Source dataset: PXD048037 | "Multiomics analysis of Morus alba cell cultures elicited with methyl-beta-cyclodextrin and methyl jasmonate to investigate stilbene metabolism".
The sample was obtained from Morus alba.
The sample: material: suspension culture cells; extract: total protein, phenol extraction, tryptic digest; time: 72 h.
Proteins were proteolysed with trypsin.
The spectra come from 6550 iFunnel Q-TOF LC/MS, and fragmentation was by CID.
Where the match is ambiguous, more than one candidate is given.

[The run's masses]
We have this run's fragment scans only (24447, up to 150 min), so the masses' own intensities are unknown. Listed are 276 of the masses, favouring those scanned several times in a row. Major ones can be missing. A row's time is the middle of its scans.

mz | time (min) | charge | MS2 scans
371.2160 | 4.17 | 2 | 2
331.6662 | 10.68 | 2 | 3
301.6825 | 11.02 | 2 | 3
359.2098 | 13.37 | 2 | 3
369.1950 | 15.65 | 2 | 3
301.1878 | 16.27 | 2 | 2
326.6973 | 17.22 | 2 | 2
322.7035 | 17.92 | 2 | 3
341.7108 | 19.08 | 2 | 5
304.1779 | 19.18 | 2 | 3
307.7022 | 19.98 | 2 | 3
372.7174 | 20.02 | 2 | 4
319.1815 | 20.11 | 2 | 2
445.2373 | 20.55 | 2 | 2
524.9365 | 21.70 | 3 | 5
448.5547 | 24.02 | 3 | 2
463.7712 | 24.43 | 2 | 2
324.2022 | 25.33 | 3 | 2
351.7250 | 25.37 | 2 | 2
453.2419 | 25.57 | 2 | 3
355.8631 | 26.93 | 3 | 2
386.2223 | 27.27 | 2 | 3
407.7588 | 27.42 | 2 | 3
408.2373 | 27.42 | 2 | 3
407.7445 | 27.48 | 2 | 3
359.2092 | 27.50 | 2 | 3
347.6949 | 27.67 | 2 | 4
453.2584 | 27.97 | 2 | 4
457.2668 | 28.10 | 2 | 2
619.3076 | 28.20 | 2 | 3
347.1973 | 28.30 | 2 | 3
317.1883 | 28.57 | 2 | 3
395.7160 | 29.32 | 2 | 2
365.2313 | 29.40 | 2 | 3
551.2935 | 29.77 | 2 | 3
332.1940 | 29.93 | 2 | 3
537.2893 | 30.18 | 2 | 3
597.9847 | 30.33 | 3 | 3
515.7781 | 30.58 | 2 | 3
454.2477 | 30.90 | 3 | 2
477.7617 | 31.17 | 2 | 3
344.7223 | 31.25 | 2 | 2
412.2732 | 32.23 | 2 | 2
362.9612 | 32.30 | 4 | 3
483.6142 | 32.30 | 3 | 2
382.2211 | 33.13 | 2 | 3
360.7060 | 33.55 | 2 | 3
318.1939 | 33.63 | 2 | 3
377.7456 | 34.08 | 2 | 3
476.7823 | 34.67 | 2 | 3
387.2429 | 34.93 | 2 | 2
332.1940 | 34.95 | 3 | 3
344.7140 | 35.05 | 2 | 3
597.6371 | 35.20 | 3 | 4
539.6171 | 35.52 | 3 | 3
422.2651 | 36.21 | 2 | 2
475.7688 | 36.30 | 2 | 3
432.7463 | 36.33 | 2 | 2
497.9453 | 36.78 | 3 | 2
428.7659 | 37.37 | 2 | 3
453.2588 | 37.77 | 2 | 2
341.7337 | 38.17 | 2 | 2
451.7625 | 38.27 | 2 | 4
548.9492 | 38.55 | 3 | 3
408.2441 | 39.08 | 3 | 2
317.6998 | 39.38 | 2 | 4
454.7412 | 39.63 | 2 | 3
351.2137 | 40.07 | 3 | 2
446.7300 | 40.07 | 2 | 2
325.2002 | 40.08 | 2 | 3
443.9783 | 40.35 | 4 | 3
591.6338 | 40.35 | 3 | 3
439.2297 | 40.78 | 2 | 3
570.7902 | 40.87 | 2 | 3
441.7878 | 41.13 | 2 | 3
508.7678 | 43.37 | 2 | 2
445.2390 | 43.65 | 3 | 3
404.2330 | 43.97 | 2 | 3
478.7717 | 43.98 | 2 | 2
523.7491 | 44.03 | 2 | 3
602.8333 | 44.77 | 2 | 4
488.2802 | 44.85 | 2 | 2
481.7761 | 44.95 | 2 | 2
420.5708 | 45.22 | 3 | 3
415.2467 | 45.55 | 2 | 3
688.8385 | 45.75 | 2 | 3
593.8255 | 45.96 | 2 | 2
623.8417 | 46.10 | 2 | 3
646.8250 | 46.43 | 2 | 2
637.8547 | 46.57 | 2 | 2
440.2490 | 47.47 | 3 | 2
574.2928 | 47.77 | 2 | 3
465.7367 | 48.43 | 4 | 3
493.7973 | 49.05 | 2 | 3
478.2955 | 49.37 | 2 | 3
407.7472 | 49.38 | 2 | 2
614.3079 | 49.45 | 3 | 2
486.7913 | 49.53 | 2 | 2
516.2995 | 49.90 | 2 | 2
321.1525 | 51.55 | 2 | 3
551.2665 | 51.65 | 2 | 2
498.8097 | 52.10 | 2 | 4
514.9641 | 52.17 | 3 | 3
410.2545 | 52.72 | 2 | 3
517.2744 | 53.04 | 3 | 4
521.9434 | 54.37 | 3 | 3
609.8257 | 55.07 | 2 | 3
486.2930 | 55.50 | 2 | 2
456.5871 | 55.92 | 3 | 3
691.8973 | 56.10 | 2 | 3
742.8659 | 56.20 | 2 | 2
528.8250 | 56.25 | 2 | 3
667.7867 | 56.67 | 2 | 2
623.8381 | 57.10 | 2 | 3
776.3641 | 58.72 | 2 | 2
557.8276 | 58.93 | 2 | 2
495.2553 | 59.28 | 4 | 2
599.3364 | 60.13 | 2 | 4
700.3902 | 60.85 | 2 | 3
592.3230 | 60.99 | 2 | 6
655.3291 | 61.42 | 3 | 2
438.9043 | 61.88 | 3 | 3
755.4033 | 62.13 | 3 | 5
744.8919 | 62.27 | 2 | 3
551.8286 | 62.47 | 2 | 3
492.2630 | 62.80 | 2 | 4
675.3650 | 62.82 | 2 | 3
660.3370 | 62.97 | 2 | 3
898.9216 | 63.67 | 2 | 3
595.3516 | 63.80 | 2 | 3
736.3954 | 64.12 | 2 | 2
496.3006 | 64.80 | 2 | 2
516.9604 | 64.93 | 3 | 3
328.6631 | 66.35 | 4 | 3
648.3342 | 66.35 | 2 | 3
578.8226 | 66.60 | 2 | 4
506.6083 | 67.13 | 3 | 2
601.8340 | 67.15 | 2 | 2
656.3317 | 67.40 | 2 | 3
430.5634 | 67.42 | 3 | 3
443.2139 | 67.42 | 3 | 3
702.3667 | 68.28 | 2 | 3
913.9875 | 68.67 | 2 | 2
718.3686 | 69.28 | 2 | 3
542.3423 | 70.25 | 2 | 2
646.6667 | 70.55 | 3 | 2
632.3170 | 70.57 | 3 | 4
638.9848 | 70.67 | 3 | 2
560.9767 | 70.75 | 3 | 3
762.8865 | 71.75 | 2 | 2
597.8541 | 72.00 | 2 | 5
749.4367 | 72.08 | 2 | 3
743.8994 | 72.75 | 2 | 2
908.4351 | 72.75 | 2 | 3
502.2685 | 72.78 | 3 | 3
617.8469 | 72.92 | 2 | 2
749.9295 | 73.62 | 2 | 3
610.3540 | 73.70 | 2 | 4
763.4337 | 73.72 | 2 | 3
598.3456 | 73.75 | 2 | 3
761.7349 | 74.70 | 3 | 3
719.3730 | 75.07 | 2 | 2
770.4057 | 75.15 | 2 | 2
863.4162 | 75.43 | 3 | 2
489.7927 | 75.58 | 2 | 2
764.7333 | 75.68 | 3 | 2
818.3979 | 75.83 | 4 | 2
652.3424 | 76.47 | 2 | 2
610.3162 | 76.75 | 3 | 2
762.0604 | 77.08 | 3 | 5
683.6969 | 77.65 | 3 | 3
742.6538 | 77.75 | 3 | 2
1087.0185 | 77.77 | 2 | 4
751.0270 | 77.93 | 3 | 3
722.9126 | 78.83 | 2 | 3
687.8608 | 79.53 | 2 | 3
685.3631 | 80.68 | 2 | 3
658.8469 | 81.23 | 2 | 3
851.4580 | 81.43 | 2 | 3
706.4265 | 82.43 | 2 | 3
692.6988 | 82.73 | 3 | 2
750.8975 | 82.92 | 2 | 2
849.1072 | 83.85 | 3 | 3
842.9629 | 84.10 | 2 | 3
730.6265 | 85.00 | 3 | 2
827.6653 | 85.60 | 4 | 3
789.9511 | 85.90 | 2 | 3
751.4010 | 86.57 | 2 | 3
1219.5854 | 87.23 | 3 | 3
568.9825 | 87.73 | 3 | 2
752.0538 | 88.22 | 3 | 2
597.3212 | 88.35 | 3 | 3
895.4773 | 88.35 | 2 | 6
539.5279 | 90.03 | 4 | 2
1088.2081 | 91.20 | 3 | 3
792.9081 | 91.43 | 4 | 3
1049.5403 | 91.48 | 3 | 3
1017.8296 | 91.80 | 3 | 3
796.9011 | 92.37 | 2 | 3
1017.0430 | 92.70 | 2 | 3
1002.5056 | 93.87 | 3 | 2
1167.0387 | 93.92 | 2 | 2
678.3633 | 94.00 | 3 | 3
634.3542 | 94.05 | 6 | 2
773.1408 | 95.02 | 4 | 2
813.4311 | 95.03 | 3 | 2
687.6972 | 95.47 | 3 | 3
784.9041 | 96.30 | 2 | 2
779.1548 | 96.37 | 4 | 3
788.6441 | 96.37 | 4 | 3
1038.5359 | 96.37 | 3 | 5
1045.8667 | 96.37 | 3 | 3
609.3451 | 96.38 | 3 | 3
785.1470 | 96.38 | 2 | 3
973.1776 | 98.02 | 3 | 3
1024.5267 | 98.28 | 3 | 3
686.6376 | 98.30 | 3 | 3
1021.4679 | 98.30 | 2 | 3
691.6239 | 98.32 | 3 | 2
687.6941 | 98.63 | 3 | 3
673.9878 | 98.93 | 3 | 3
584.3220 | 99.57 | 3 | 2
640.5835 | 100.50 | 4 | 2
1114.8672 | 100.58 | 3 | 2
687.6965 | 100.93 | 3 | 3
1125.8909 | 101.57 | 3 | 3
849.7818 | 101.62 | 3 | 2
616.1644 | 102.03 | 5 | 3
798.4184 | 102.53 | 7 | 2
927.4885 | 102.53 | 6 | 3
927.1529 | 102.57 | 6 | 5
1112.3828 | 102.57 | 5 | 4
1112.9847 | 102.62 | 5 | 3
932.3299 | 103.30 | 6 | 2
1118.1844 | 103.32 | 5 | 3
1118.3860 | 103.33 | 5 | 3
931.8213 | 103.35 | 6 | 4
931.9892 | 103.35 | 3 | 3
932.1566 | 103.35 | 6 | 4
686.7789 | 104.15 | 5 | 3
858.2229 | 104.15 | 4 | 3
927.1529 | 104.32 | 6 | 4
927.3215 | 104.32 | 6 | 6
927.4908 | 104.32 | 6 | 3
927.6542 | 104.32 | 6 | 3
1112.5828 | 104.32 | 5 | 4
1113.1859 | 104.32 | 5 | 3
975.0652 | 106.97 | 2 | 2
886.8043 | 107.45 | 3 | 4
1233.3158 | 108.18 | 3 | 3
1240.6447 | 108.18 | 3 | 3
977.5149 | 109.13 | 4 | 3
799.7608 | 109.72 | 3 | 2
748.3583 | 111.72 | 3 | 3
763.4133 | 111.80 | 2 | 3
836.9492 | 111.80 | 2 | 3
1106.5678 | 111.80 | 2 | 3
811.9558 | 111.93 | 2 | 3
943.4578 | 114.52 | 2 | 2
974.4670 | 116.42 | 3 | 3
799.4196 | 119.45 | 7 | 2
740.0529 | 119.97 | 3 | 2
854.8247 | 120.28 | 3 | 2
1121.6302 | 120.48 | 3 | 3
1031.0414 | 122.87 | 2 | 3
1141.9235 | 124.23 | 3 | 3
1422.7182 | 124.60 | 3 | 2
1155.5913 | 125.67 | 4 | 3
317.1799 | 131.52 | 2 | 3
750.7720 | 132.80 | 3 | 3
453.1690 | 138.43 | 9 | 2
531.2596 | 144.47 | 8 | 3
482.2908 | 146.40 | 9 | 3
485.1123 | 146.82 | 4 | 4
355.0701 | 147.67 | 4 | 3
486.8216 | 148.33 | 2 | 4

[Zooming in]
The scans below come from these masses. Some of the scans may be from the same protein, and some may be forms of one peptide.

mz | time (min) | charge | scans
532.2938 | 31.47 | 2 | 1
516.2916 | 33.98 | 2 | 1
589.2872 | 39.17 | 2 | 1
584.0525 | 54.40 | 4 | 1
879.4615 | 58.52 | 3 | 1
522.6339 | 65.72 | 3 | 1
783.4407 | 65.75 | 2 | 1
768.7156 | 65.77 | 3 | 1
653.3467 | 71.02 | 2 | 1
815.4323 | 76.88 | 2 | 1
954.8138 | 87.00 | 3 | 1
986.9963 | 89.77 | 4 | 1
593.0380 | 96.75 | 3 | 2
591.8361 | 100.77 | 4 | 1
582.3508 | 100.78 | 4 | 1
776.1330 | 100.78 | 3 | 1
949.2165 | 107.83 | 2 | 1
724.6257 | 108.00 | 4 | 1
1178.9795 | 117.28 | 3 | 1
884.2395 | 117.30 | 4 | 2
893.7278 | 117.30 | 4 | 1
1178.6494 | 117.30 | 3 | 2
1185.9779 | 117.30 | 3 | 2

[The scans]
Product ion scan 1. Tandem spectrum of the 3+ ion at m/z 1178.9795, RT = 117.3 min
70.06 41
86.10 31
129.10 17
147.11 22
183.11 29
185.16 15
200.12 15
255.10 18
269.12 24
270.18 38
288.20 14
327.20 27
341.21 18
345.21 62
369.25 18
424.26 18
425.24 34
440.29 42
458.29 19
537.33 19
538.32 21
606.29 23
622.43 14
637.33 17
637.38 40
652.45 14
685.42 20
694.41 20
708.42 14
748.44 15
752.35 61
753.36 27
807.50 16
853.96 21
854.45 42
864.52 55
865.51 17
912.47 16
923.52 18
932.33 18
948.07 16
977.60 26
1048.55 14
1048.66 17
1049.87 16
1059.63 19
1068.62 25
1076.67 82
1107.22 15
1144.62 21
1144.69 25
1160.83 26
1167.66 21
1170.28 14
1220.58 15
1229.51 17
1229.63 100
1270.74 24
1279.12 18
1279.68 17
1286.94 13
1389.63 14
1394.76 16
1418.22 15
Peptide call: VGLVAPIDVIVPPGNTGLDPSQTSFFQVLNIPTK picked at isotope +1
Conf.: strong
Marked peaks:
immonium P	70.06
immonium L/I	86.10
y1+	147.11
y3+	345.21
b4+	369.25
int PIDV	425.24
b5+	440.29
y4+	458.29
int PIDVI	538.32
y6+	685.42
y15++	853.96
b9+	864.52
b10+	977.60
y9+	1059.63
b11+	1076.67
y23++	1229.63
y12+	1394.76

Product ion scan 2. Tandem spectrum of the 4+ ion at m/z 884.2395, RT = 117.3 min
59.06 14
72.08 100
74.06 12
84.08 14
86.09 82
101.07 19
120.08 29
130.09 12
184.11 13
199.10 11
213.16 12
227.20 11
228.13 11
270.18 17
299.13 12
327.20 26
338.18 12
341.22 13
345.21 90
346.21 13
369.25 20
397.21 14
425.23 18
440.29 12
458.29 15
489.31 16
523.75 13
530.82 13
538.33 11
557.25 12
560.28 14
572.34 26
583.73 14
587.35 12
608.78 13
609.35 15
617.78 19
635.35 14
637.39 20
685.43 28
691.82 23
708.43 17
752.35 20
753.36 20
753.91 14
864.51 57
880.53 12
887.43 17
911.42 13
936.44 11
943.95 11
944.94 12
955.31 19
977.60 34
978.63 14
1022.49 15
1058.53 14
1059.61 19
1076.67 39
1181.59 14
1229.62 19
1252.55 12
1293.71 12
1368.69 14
Peptide call: VGLVAPIDVIVPPGNTGLDPSQTSFFQVLNIPTK
Conf.: strong
Marked peaks:
immonium V	72.08
immonium L/I	86.09
immonium Q	101.07
immonium F	120.08
y1-NH3+	130.09
int LV	213.16
b3+	270.18
y3-H2O+	327.20
int QVL	341.22
y3+	345.21
b4+	369.25
int APID	397.21
b5+	440.29
y5+	572.34
int PIDVIV	637.39
y6+	685.43
b9+	864.51
b10+	977.60
y9+	1059.61
b11+	1076.67
y23++	1229.62
y11+	1293.71

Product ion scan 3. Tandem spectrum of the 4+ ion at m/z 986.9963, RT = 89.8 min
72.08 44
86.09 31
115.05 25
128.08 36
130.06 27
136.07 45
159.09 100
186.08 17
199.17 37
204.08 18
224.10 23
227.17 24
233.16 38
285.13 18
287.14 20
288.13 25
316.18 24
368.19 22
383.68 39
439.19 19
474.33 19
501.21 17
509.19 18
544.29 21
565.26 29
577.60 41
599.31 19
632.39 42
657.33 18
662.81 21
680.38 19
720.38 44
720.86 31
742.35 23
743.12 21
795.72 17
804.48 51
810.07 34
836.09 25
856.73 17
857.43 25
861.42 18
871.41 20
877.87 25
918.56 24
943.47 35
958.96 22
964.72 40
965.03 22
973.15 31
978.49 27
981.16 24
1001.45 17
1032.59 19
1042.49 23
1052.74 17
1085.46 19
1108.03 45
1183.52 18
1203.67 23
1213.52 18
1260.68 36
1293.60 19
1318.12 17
Peptide call: ILVAGSHADNLGYQC(cam)GGWTITWQGVGGNDITAGTTILK
Conf.: strong
Marked peaks:
immonium V	72.08
immonium L/I	86.09
immonium Y	136.07
immonium W	159.09
b2+	227.17
y4+	474.33
y6+	632.39
y14++	680.38
b14++	720.38
y8+	804.48
b10+	978.49
y10+	1032.59
b21++	1108.03
y12+	1203.67
y13+	1260.68
b24++	1293.60

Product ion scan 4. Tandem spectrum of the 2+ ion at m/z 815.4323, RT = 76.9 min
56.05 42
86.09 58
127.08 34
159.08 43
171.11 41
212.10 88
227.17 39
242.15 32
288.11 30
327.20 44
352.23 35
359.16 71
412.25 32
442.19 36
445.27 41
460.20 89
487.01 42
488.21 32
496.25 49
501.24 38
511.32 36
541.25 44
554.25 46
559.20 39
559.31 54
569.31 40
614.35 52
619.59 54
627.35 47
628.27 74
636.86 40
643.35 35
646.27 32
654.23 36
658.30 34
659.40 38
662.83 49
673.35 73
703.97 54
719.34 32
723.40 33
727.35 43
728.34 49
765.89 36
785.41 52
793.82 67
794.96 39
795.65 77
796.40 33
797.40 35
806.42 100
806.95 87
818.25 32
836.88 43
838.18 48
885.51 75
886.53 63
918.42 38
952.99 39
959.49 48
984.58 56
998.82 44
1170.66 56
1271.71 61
Peptide call: ASAETWVNLVNGLQK
Conf.: strong
Marked peaks:
immonium L/I	86.09
b2+	159.08
b3-H2O+	212.10
int VNL	327.20
b4+	359.16
b5-H2O+	442.19
y4+	445.27
b5+	460.20
int AETW	488.21
y5+	559.31
y11-H2O++	627.35
b6-H2O+	628.27
b6+	646.27
b7-H2O+	727.35
precursor-H2O++	806.42
y8+	885.51
y9+	984.58
y10+	1170.66
y11+	1271.71

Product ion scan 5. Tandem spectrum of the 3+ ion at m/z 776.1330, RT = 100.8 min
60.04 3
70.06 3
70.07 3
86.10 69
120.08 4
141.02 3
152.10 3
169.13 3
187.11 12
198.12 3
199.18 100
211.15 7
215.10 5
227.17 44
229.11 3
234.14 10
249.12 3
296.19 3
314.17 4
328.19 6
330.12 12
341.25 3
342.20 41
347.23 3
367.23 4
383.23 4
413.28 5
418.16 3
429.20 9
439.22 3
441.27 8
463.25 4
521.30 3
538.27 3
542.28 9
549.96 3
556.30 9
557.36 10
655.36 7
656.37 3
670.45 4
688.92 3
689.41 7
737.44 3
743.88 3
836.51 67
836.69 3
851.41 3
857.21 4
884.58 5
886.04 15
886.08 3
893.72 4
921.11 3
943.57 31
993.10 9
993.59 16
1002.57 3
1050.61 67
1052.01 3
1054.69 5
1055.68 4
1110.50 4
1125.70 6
Peptide call: LIDVDVPVVGGHAGITILPLLSK
Conf.: very strong
Marked peaks:
immonium S	60.04
immonium P	70.06
immonium L/I	86.10
int DV-CO	187.11
a2+	199.18
int DV	215.10
b2+	227.17
y2+	234.14
int VDV	314.17
int IDV	328.19
b3+	342.20
y3+	347.23
a4+	413.28
int DVDV	429.20
b4+	441.27
b5+	556.30
y5+	557.36
b6+	655.36
y6+	670.45
y14++	688.92
y17++	836.51
y8+	884.58
y18++	886.04
y19++	943.57
y20++	993.10
y20++ 13C	993.59
y21++	1050.61
y10+	1054.69

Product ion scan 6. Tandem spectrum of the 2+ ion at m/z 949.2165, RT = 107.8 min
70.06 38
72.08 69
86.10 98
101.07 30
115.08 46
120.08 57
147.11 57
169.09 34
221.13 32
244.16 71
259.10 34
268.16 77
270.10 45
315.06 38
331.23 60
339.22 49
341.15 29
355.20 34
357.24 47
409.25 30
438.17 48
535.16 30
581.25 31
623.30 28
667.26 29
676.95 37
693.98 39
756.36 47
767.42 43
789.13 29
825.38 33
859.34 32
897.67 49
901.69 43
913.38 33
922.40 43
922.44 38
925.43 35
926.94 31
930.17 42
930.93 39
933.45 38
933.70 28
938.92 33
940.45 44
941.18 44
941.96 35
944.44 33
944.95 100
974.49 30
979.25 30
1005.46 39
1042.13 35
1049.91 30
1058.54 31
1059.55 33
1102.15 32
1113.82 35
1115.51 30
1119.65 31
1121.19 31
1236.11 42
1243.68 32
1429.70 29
Peptide call: not identified

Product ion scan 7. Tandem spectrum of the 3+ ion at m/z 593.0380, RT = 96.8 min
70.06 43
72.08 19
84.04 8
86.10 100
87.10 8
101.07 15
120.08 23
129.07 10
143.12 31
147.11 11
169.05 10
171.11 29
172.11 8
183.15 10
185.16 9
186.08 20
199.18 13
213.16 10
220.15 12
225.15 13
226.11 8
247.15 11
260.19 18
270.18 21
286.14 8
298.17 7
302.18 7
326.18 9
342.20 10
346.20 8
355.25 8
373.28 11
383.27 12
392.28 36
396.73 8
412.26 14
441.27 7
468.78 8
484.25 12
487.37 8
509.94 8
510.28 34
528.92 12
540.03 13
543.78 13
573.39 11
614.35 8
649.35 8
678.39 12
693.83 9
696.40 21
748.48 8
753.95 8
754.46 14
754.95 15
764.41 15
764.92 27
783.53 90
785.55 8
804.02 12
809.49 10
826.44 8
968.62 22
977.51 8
Peptide call: VAVLGAAGGIGQPLSLLIK
Conf.: very strong
Marked peaks:
immonium P	70.06
immonium V	72.08
immonium Q-NH3	84.04
immonium L/I	86.10
immonium L/I 13C	87.10
int GA	129.07
a2+	143.12
b2+	171.11
int GQ	186.08
int VL	213.16
y2+	260.19
b3+	270.18
int PLS	298.17
y3+	373.28
b4+	383.27
y7++	392.28
y5+	573.39
b9-H2O+	678.39
b9+	696.40
y16++	754.46
y7+	783.53
b10+	809.49
y9+	968.62

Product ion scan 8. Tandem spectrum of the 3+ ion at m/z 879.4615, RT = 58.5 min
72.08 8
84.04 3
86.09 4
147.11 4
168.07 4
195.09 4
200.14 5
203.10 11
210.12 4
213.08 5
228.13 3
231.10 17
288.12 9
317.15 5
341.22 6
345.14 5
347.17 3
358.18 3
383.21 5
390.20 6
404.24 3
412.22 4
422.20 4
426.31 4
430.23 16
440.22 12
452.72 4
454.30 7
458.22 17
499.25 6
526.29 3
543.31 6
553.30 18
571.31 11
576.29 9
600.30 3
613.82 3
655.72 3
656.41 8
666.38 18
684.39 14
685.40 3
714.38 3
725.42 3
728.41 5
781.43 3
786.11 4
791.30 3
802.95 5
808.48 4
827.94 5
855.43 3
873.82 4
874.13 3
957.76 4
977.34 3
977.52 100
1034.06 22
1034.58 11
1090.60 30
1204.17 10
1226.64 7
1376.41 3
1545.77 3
Peptide call: AVKNTVDPTTQVVYSQNPDANFVK picked at isotope +1
Conf.: very weak
Marked peaks:
immonium V	72.08
y1+	147.11
y8++	452.72
b7+	728.41
y15++	855.43

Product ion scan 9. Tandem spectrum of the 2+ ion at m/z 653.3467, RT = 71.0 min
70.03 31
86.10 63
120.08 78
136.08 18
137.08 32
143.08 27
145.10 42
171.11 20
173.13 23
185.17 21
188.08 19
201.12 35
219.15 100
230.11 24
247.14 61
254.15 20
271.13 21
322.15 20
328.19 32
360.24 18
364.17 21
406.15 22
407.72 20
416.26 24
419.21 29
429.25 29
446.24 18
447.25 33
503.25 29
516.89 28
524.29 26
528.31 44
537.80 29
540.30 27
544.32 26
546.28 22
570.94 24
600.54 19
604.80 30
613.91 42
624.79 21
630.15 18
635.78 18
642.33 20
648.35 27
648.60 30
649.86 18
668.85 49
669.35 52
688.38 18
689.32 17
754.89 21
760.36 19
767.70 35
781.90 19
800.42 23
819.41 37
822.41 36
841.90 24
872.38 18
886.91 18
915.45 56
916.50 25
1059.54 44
Peptide call: FVLSVAWSPDGK
Conf.: very strong
Marked peaks:
immonium L/I	86.10
immonium F	120.08
a2+	219.15
b2+	247.14
b3+	360.24
b4-H2O+	429.25
b4+	447.25
y5+	503.25
b5-H2O+	528.31
y6+	689.32
y7+	760.36
y10+	1059.54

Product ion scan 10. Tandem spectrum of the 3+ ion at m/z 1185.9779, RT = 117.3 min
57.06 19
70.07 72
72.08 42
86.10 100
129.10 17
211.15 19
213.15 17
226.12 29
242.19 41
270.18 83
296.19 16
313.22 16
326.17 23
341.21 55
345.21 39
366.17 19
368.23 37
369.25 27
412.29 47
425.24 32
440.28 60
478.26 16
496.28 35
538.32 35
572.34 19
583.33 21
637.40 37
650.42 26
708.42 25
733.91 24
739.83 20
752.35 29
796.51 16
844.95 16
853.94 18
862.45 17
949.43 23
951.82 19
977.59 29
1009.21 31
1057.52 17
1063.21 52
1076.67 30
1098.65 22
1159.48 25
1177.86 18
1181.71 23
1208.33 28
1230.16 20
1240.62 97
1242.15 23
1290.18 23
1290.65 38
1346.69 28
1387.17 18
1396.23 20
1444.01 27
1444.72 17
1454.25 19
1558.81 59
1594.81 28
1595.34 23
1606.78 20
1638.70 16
Peptide call: VGLVAPIDVIVPPGNTGLDPSQTSFFQVLNIPTK with a sodium ion in place of a proton (+21.982 Da); the site is not settled
Conf.: weak
Marked peaks:
immonium P	70.07
immonium V	72.08
immonium L/I	86.10
a2+	129.10
a3+	242.19
b3+	270.18
y3+	345.21
b4+	369.25
a5+	412.29
b5+	440.28
int PIDVI	538.32
y5+	572.34
b7+	650.42
y15-H2O++	844.95
y15++	853.94
b10+	977.59
b11+	1076.67
y23++	1240.62
y25++	1346.69
y26++	1396.23
y27-H2O++	1444.72
y29++	1558.81

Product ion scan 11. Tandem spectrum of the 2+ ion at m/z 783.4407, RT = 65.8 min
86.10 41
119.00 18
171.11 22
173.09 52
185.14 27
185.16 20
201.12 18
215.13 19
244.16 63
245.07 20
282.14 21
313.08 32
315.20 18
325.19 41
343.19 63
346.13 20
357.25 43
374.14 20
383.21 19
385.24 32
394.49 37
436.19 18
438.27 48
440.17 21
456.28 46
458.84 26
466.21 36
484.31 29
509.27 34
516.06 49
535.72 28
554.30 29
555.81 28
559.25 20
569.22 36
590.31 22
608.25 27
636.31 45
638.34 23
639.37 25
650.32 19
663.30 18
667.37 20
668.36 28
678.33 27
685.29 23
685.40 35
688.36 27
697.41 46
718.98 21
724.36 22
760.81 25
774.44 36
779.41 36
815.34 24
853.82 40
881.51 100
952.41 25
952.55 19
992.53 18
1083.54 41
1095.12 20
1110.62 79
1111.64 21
Peptide call: ATLGLTQPNAIELPK
Conf.: strong
Marked peaks:
immonium L/I	86.10
b2+	173.09
y2+	244.16
b4-H2O+	325.19
b4+	343.19
y3+	357.25
b5-H2O+	438.27
b5+	456.28
y10++	555.81
b7-H2O+	667.37
b7-NH3+	668.36
b7+	685.40
y13++	697.41
precursor-H2O++	774.44
y8+	881.51
y9-NH3+	992.53
y10+	1110.62

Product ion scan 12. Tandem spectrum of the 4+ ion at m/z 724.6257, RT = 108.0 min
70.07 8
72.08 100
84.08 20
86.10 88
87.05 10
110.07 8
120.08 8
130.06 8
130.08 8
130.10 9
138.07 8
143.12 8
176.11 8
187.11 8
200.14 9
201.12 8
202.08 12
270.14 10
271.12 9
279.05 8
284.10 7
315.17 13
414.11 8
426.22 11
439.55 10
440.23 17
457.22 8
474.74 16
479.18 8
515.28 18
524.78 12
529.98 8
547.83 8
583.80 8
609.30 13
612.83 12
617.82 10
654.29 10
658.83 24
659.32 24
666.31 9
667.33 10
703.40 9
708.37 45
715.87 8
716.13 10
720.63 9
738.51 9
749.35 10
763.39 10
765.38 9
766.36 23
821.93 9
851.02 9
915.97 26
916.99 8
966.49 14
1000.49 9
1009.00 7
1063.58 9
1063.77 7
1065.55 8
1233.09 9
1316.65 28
Peptide call: WGHGATGVISVTSNLVPGLMHELMFGGK
Conf.: strong
Marked peaks:
immonium P	70.07
immonium V	72.08
immonium K-NH3	84.08
immonium L/I	86.10
immonium N	87.05
immonium H	110.07
immonium F	120.08
y1-NH3+	130.08
y2-NH3+	187.11
int SN	202.08
y12+++	439.55
b9++	440.23
b10-H2O++	474.74
b12++	583.80
y12++	658.83
y12++ 13C	659.32
y13++	708.37
y7-H2O+	763.39
b8+	766.36
y15++	821.93
y17++	915.97
b10+	966.49
y19-NH3++	1000.49
b11+	1065.55
y12+	1316.65

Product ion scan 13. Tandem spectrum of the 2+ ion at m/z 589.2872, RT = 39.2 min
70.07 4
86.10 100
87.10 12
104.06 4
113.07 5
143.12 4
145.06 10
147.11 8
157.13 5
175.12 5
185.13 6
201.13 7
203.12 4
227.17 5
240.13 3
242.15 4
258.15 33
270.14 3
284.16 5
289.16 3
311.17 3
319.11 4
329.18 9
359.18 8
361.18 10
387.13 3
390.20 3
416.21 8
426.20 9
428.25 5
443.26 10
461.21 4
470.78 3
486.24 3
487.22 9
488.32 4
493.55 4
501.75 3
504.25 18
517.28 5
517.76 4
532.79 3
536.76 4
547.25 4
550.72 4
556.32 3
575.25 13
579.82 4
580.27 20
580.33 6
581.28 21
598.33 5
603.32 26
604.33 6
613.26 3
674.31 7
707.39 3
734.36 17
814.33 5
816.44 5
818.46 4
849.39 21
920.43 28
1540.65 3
Peptide call: SGIADMVNTGGR
Conf.: very strong
Marked peaks:
immonium L/I	86.10
immonium L/I 13C	87.10
immonium M	104.06
b2+	145.06
y1+	175.12
b3-H2O+	240.13
b3+	258.15
y3+	289.16
b4-H2O+	311.17
b4+	329.18
b5-H2O+	426.20
y5-H2O+	486.24
y5-NH3+	487.22
y5+	504.25
y11-H2O++	536.76
b6+	575.25
precursor-H2O++	580.27
y6+	603.32
b7+	674.31
y7+	734.36
y8+	849.39
y9+	920.43

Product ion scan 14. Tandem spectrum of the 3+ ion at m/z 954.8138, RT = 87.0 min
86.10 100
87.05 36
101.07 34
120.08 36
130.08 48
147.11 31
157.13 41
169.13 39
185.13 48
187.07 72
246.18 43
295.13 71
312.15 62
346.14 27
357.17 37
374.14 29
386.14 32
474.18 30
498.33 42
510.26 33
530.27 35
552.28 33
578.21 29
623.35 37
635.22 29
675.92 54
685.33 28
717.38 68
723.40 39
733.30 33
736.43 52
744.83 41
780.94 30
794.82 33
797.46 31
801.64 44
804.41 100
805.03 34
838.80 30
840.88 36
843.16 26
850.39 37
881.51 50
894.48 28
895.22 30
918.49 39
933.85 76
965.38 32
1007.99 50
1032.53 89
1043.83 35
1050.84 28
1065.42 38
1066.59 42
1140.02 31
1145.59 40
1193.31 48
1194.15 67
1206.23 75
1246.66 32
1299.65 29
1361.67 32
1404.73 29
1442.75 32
Peptide call: IAVIENLGATEDQFDTIDLSDNEIVK
Conf.: strong
Marked peaks:
immonium L/I	86.10
immonium F	120.08
a2+	157.13
b2+	185.13
y2+	246.18
int IEN	357.17
int TEDQ	474.18
b6-NH3+	623.35
y6+	717.38
b7-NH3+	736.43
y7+	804.41
b9+	881.51
y9+	1032.53
y10+	1145.59
y11+	1246.66
y12+	1361.67

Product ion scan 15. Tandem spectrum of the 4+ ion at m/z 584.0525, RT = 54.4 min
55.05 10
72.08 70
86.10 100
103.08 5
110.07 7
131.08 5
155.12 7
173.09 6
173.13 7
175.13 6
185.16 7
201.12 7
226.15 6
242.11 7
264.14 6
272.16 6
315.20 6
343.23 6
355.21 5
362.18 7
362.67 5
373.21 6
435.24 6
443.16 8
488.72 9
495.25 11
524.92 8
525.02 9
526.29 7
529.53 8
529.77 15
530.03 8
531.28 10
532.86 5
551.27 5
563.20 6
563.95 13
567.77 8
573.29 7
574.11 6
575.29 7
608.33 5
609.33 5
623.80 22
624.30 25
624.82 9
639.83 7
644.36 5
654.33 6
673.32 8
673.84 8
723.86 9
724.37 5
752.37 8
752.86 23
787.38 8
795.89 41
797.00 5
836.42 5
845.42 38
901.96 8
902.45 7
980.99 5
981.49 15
Peptide call: LSTASAIVSGTVLGTHDDNRYR
Conf.: strong
Marked peaks:
immonium V	72.08
immonium L/I	86.10
int TA	173.09
a2+	173.13
int SAI	272.16
y5++	362.18
b4+	373.21
b6+	531.28
y15+++	563.95
y4+	608.33
y10++	623.80
y10++ 13C	624.30
b7+	644.36
y18+++	654.33
y12++	723.86
y13++	752.37
y14-NH3++	787.38
y14++	795.89
y15-H2O++	836.42
y15++	845.42
y16++	901.96
y18++	980.99

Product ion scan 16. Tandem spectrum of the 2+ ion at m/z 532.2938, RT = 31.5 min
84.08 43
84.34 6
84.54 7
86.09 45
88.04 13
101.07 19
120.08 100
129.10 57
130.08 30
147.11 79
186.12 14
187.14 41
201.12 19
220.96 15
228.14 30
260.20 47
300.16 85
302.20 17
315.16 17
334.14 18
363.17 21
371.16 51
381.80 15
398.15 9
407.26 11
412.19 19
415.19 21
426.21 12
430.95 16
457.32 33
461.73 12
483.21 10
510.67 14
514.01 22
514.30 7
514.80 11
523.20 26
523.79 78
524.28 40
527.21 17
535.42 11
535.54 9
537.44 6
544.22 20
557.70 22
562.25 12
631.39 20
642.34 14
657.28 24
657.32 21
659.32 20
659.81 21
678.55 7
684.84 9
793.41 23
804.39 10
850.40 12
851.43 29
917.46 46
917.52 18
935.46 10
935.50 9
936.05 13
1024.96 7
Peptide call: KGNDEIFIK
Conf.: very strong
Marked peaks:
immonium F	120.08
y1-NH3+	130.08
y2+	260.20
b3+	300.16
y3+	407.26
b4+	415.19
precursor-NH3++	523.79
b5-NH3+	527.21
y5-H2O+	631.39
b6+	657.32
b7+	804.39
b8+	917.46
y8+	935.50

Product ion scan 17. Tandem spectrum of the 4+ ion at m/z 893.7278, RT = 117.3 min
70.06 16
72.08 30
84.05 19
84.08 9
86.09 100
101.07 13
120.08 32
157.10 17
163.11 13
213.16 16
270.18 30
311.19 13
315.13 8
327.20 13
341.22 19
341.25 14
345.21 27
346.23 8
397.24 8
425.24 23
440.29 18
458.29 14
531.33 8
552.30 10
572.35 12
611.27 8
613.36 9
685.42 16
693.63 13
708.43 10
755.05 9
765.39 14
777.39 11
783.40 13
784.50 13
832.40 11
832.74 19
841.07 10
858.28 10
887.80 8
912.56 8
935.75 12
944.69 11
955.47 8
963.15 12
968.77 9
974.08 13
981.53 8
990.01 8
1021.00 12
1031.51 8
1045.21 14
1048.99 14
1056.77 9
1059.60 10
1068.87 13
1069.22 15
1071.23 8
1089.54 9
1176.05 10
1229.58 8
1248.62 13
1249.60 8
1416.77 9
Peptide call: VGLVAPIDVIVPPGNTGLDPSQTSFFQVLNIPTK plus a calcium ion in place of two protons (+37.947 Da), site not determined
Conf.: weak
Marked peaks:
immonium P	70.06
immonium V	72.08
immonium Q-NH3	84.05
immonium K-NH3	84.08
immonium L/I	86.09
immonium F	120.08
b2+	157.10
int LV	213.16
b3+	270.18
y3-H2O+	327.20
int QVL	341.22
y3+	345.21
int PIDV	425.24
b5+	440.29
y4+	458.29
y5+	572.35
y6+	685.42
y7+	784.50
y8+	912.56
y9+	1059.60
y23++	1248.62

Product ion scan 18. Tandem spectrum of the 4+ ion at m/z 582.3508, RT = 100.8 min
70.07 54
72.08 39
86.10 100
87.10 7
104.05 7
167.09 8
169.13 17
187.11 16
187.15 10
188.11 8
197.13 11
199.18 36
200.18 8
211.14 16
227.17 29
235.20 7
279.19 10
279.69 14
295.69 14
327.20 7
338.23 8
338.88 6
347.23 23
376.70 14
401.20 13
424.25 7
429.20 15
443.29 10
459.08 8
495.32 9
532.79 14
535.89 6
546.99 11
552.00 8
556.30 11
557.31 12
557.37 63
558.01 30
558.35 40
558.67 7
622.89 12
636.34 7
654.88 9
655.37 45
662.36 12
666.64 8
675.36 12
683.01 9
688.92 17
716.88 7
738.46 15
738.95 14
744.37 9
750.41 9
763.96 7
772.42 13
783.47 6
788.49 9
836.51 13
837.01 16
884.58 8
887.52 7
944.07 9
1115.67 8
Same neutral mass as scan 5, at another charge and at about the same time. Recurring here: that scan's b2+, b5+, b6+, y3+, y5+, y8+, y14++ and y17++.
Peptide call: LIDVDVPVVGGHAGITILPLLSK
Conf.: strong
Marked peaks:
immonium P	70.07
immonium V	72.08
immonium L/I	86.10
immonium L/I 13C	87.10
int VP	197.13
a2+	199.18
int LP	211.14
b2+	227.17
y5++	279.19
y3+	347.23
int DVDV	429.20
y4-NH3+	443.29
b5+	556.30
y5+	557.37
y17+++	558.01
y17+++ 13C	558.35
y12-H2O++	622.89
b6+	655.37
y14++	688.92
y15++	738.46
b16++	772.42
y17++	836.51
y17++ 13C	837.01
y8+	884.58

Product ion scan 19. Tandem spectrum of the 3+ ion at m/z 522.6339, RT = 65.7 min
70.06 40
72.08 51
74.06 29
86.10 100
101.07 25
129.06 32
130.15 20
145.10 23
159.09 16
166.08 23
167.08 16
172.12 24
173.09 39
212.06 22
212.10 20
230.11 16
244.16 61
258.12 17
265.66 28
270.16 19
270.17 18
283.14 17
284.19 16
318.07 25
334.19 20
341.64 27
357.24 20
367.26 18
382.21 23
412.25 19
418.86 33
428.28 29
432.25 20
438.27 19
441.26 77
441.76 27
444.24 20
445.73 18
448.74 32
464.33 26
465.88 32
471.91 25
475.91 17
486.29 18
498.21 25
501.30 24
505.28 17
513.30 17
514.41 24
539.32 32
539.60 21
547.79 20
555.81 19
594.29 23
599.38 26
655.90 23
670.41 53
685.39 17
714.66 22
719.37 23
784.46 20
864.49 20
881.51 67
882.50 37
Same neutral mass as scan 11, at another charge and at about the same time. The peaks in common include that scan's b2+, b7+, y2+, y3+, y8+ and y10++.
Peptide call: ATLGLTQPNAIELPK
Conf.: very strong
Marked peaks:
immonium P	70.06
y1++	74.06
immonium L/I	86.10
a2+	145.10
b2+	173.09
int PN	212.10
int TQ	230.11
y2+	244.16
int PNA	283.14
int LGL	284.19
y3+	357.24
y8-H2O++	432.25
b5-H2O+	438.27
y8++	441.26
y4+	486.29
y9++	505.28
b6-H2O+	539.32
y10++	555.81
y5+	599.38
y6+	670.41
b7+	685.39
y7+	784.46
y8-NH3+	864.49
y8+	881.51

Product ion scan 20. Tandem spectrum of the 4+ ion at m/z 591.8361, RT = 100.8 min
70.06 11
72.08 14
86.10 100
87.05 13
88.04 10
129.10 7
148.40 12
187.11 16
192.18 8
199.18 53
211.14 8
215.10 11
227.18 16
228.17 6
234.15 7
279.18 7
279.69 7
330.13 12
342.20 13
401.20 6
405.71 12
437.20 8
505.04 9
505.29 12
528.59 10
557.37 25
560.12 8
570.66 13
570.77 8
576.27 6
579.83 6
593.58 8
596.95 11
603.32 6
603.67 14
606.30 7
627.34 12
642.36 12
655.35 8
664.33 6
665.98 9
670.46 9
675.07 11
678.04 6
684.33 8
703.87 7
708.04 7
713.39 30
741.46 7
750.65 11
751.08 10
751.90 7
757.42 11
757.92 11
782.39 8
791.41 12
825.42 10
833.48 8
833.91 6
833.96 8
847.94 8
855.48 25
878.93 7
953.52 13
Peptide call: no reliable match

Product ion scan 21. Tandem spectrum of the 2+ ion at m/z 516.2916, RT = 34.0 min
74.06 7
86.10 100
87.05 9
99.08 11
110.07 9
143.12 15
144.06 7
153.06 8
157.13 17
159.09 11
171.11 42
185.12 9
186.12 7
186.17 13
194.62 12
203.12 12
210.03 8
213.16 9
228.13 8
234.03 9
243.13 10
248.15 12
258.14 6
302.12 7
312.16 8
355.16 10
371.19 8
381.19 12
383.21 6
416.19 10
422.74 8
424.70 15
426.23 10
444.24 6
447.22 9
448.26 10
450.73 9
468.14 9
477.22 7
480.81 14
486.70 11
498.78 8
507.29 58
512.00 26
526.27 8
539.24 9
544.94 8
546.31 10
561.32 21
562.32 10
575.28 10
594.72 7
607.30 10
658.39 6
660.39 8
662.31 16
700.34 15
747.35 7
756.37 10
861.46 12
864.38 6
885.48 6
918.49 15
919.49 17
Peptide call: LGSNVLEATK
Conf.: very strong
Marked peaks:
immonium T	74.06
immonium L/I	86.10
a2+	143.12
b2+	171.11
b4-NH3+	355.16
precursor-H2O++	507.29
y5+	561.32
y6+	660.39
y8+	861.46
b9+	885.48
y9+	918.49
y9+ 13C	919.49

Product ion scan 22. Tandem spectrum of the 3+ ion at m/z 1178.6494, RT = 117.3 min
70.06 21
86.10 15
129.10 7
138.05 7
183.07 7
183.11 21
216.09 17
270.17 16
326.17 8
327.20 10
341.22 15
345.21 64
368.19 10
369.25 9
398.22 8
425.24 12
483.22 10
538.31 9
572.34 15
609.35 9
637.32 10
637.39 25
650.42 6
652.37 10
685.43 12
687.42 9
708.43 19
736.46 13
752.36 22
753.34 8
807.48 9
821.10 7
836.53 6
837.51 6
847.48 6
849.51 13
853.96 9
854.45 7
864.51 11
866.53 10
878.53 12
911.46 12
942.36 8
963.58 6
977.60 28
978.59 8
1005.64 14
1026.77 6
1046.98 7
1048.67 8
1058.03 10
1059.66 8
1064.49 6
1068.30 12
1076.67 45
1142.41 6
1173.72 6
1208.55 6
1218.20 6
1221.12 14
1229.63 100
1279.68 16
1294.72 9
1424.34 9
The same neutral mass as scan 2, in a different charge state and at about the same time. Recurring here: that scan's b4+, b9+, b10+, b11+, y3+, y5+, y6+ and y23++.
Peptide call: VGLVAPIDVIVPPGNTGLDPSQTSFFQVLNIPTK
Conf.: strong
Marked peaks:
immonium P	70.06
immonium L/I	86.10
a2+	129.10
int PID	326.17
y3-H2O+	327.20
int QVL	341.22
y3+	345.21
b4+	369.25
int PIDV	425.24
int TSFF	483.22
y5+	572.34
int PIDVIV	637.39
b7+	650.42
y6+	685.43
y15++	853.96
b9+	864.51
y16++	911.46
b10+	977.60
a11+	1048.67
b11+	1076.67
b12+	1173.72
y23-NH3++	1221.12
y23++	1229.63

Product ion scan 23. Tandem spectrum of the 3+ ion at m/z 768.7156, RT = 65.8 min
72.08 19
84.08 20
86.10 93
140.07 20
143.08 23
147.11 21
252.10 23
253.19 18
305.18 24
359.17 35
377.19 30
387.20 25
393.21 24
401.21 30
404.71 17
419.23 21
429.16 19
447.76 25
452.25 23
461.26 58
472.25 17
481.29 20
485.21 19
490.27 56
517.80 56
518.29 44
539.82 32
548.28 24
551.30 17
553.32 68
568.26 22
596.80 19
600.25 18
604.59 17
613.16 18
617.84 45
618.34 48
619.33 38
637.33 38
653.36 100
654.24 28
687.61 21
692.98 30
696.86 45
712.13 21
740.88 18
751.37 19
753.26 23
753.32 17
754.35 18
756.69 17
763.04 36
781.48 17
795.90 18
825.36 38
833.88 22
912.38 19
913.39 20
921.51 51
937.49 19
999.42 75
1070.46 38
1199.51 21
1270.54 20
Peptide call: KLDSHLGGLLAEASSEEDFTGK
Conf.: strong
Marked peaks:
immonium K-NH3	84.08
immonium L/I	86.10
y1+	147.11
y3+	305.18
b8++	404.71
y4+	452.25
b9++	461.26
b10++	517.80
b11++	553.32
y11++	600.25
b12++	617.84
b12++ 13C	618.34
b13++	653.36
b14++	696.86
precursor-NH3+++	763.04
b16-H2O++	795.90
y7+	825.36
y8+	912.38
y8+ 13C	913.39
b9+	921.51
y9+	999.42
y10+	1070.46
y11+	1199.51
y12+	1270.54

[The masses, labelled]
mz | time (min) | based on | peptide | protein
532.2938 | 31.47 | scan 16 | KGNDEIFIK | Hyaluronan/mRNA-binding protein domain-containing protein (W9RPW5)
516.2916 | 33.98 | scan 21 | LGSNVLEATK | Nucleolar protein 56 (W9S8K9)
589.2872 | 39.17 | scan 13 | SGIADMVNTGGR | Leucine aminopeptidase 3 (W9RX96)
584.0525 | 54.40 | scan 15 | LSTASAIVSGTVLGTHDDNRYR | Leucine aminopeptidase 3 (W9RX96)
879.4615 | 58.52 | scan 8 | AVKNTVDPTTQVVYSQNPDANFVK picked at isotope +1 (only a guess) | beta-glucosidase (W9RE06), if the peptide is right
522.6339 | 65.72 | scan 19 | ATLGLTQPNAIELPK | Leucine aminopeptidase 3 (W9RX96)
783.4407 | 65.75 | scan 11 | ATLGLTQPNAIELPK | Leucine aminopeptidase 3 (W9RX96)
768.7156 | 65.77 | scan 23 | KLDSHLGGLLAEASSEEDFTGK | Leucine aminopeptidase 3 (W9RX96)
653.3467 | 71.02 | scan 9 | FVLSVAWSPDGK | WD repeat-containing protein 61 (W9QJV4)
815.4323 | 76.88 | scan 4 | ASAETWVNLVNGLQK | beta-glucosidase (W9RE06)
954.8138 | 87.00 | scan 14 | IAVIENLGATEDQFDTIDLSDNEIVK | U2 small nuclear ribonucleoprotein A (W9S9M5)
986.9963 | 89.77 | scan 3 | ILVAGSHADNLGYQC(cam)GGWTITWQGVGGNDITAGTTILK | beta-glucosidase (W9RE06)
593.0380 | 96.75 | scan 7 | VAVLGAAGGIGQPLSLLIK | Malate dehydrogenase (W9QNR6)
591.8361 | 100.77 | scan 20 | no label | -
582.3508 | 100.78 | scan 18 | LIDVDVPVVGGHAGITILPLLSK | Malate dehydrogenase (W9QNR6)
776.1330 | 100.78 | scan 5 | LIDVDVPVVGGHAGITILPLLSK | Malate dehydrogenase (W9QNR6)
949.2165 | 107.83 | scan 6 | no label | -
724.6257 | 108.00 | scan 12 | WGHGATGVISVTSNLVPGLMHELMFGGK | 4-hydroxy-tetrahydrodipicolinate synthase (W9QS36)
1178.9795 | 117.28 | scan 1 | VGLVAPIDVIVPPGNTGLDPSQTSFFQVLNIPTK picked at isotope +1 | 60S acidic ribosomal protein P0 (W9R644)
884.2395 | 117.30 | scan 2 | VGLVAPIDVIVPPGNTGLDPSQTSFFQVLNIPTK | 60S acidic ribosomal protein P0 (W9R644)
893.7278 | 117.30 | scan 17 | VGLVAPIDVIVPPGNTGLDPSQTSFFQVLNIPTK, carrying a calcium ion in place of two protons (+37.947 Da) at an undetermined site (only a guess) | 60S acidic ribosomal protein P0 (W9R644), if the peptide is right
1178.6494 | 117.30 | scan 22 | VGLVAPIDVIVPPGNTGLDPSQTSFFQVLNIPTK | 60S acidic ribosomal protein P0 (W9R644)
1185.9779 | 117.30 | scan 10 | VGLVAPIDVIVPPGNTGLDPSQTSFFQVLNIPTK with a sodium ion in place of a proton (+21.982 Da) (unlocalised) (only a guess) | 60S acidic ribosomal protein P0 (W9R644), if the peptide is right

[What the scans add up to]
- Scans 3 and 4: 2 peptides of beta-glucosidase (L484_009351, W9RE06, Morus notabilis). These scans cover residues 109-123 and 429-466 of its 620 residues. Scan 8 may belong here too.
- Scans 5, 7 and 18: 2 peptides of Malate dehydrogenase (L484_015952, W9QNR6, Morus notabilis). These scans cover residues 80-98 and 242-264 of its 396 residues.
- Scans 11, 13, 15, 19 and 23: 4 peptides of Leucine aminopeptidase 3 (L484_002874, W9RX96, Morus notabilis). These scans cover residues 61-75, 117-138, 205-226 and 513-524 of its 579 residues.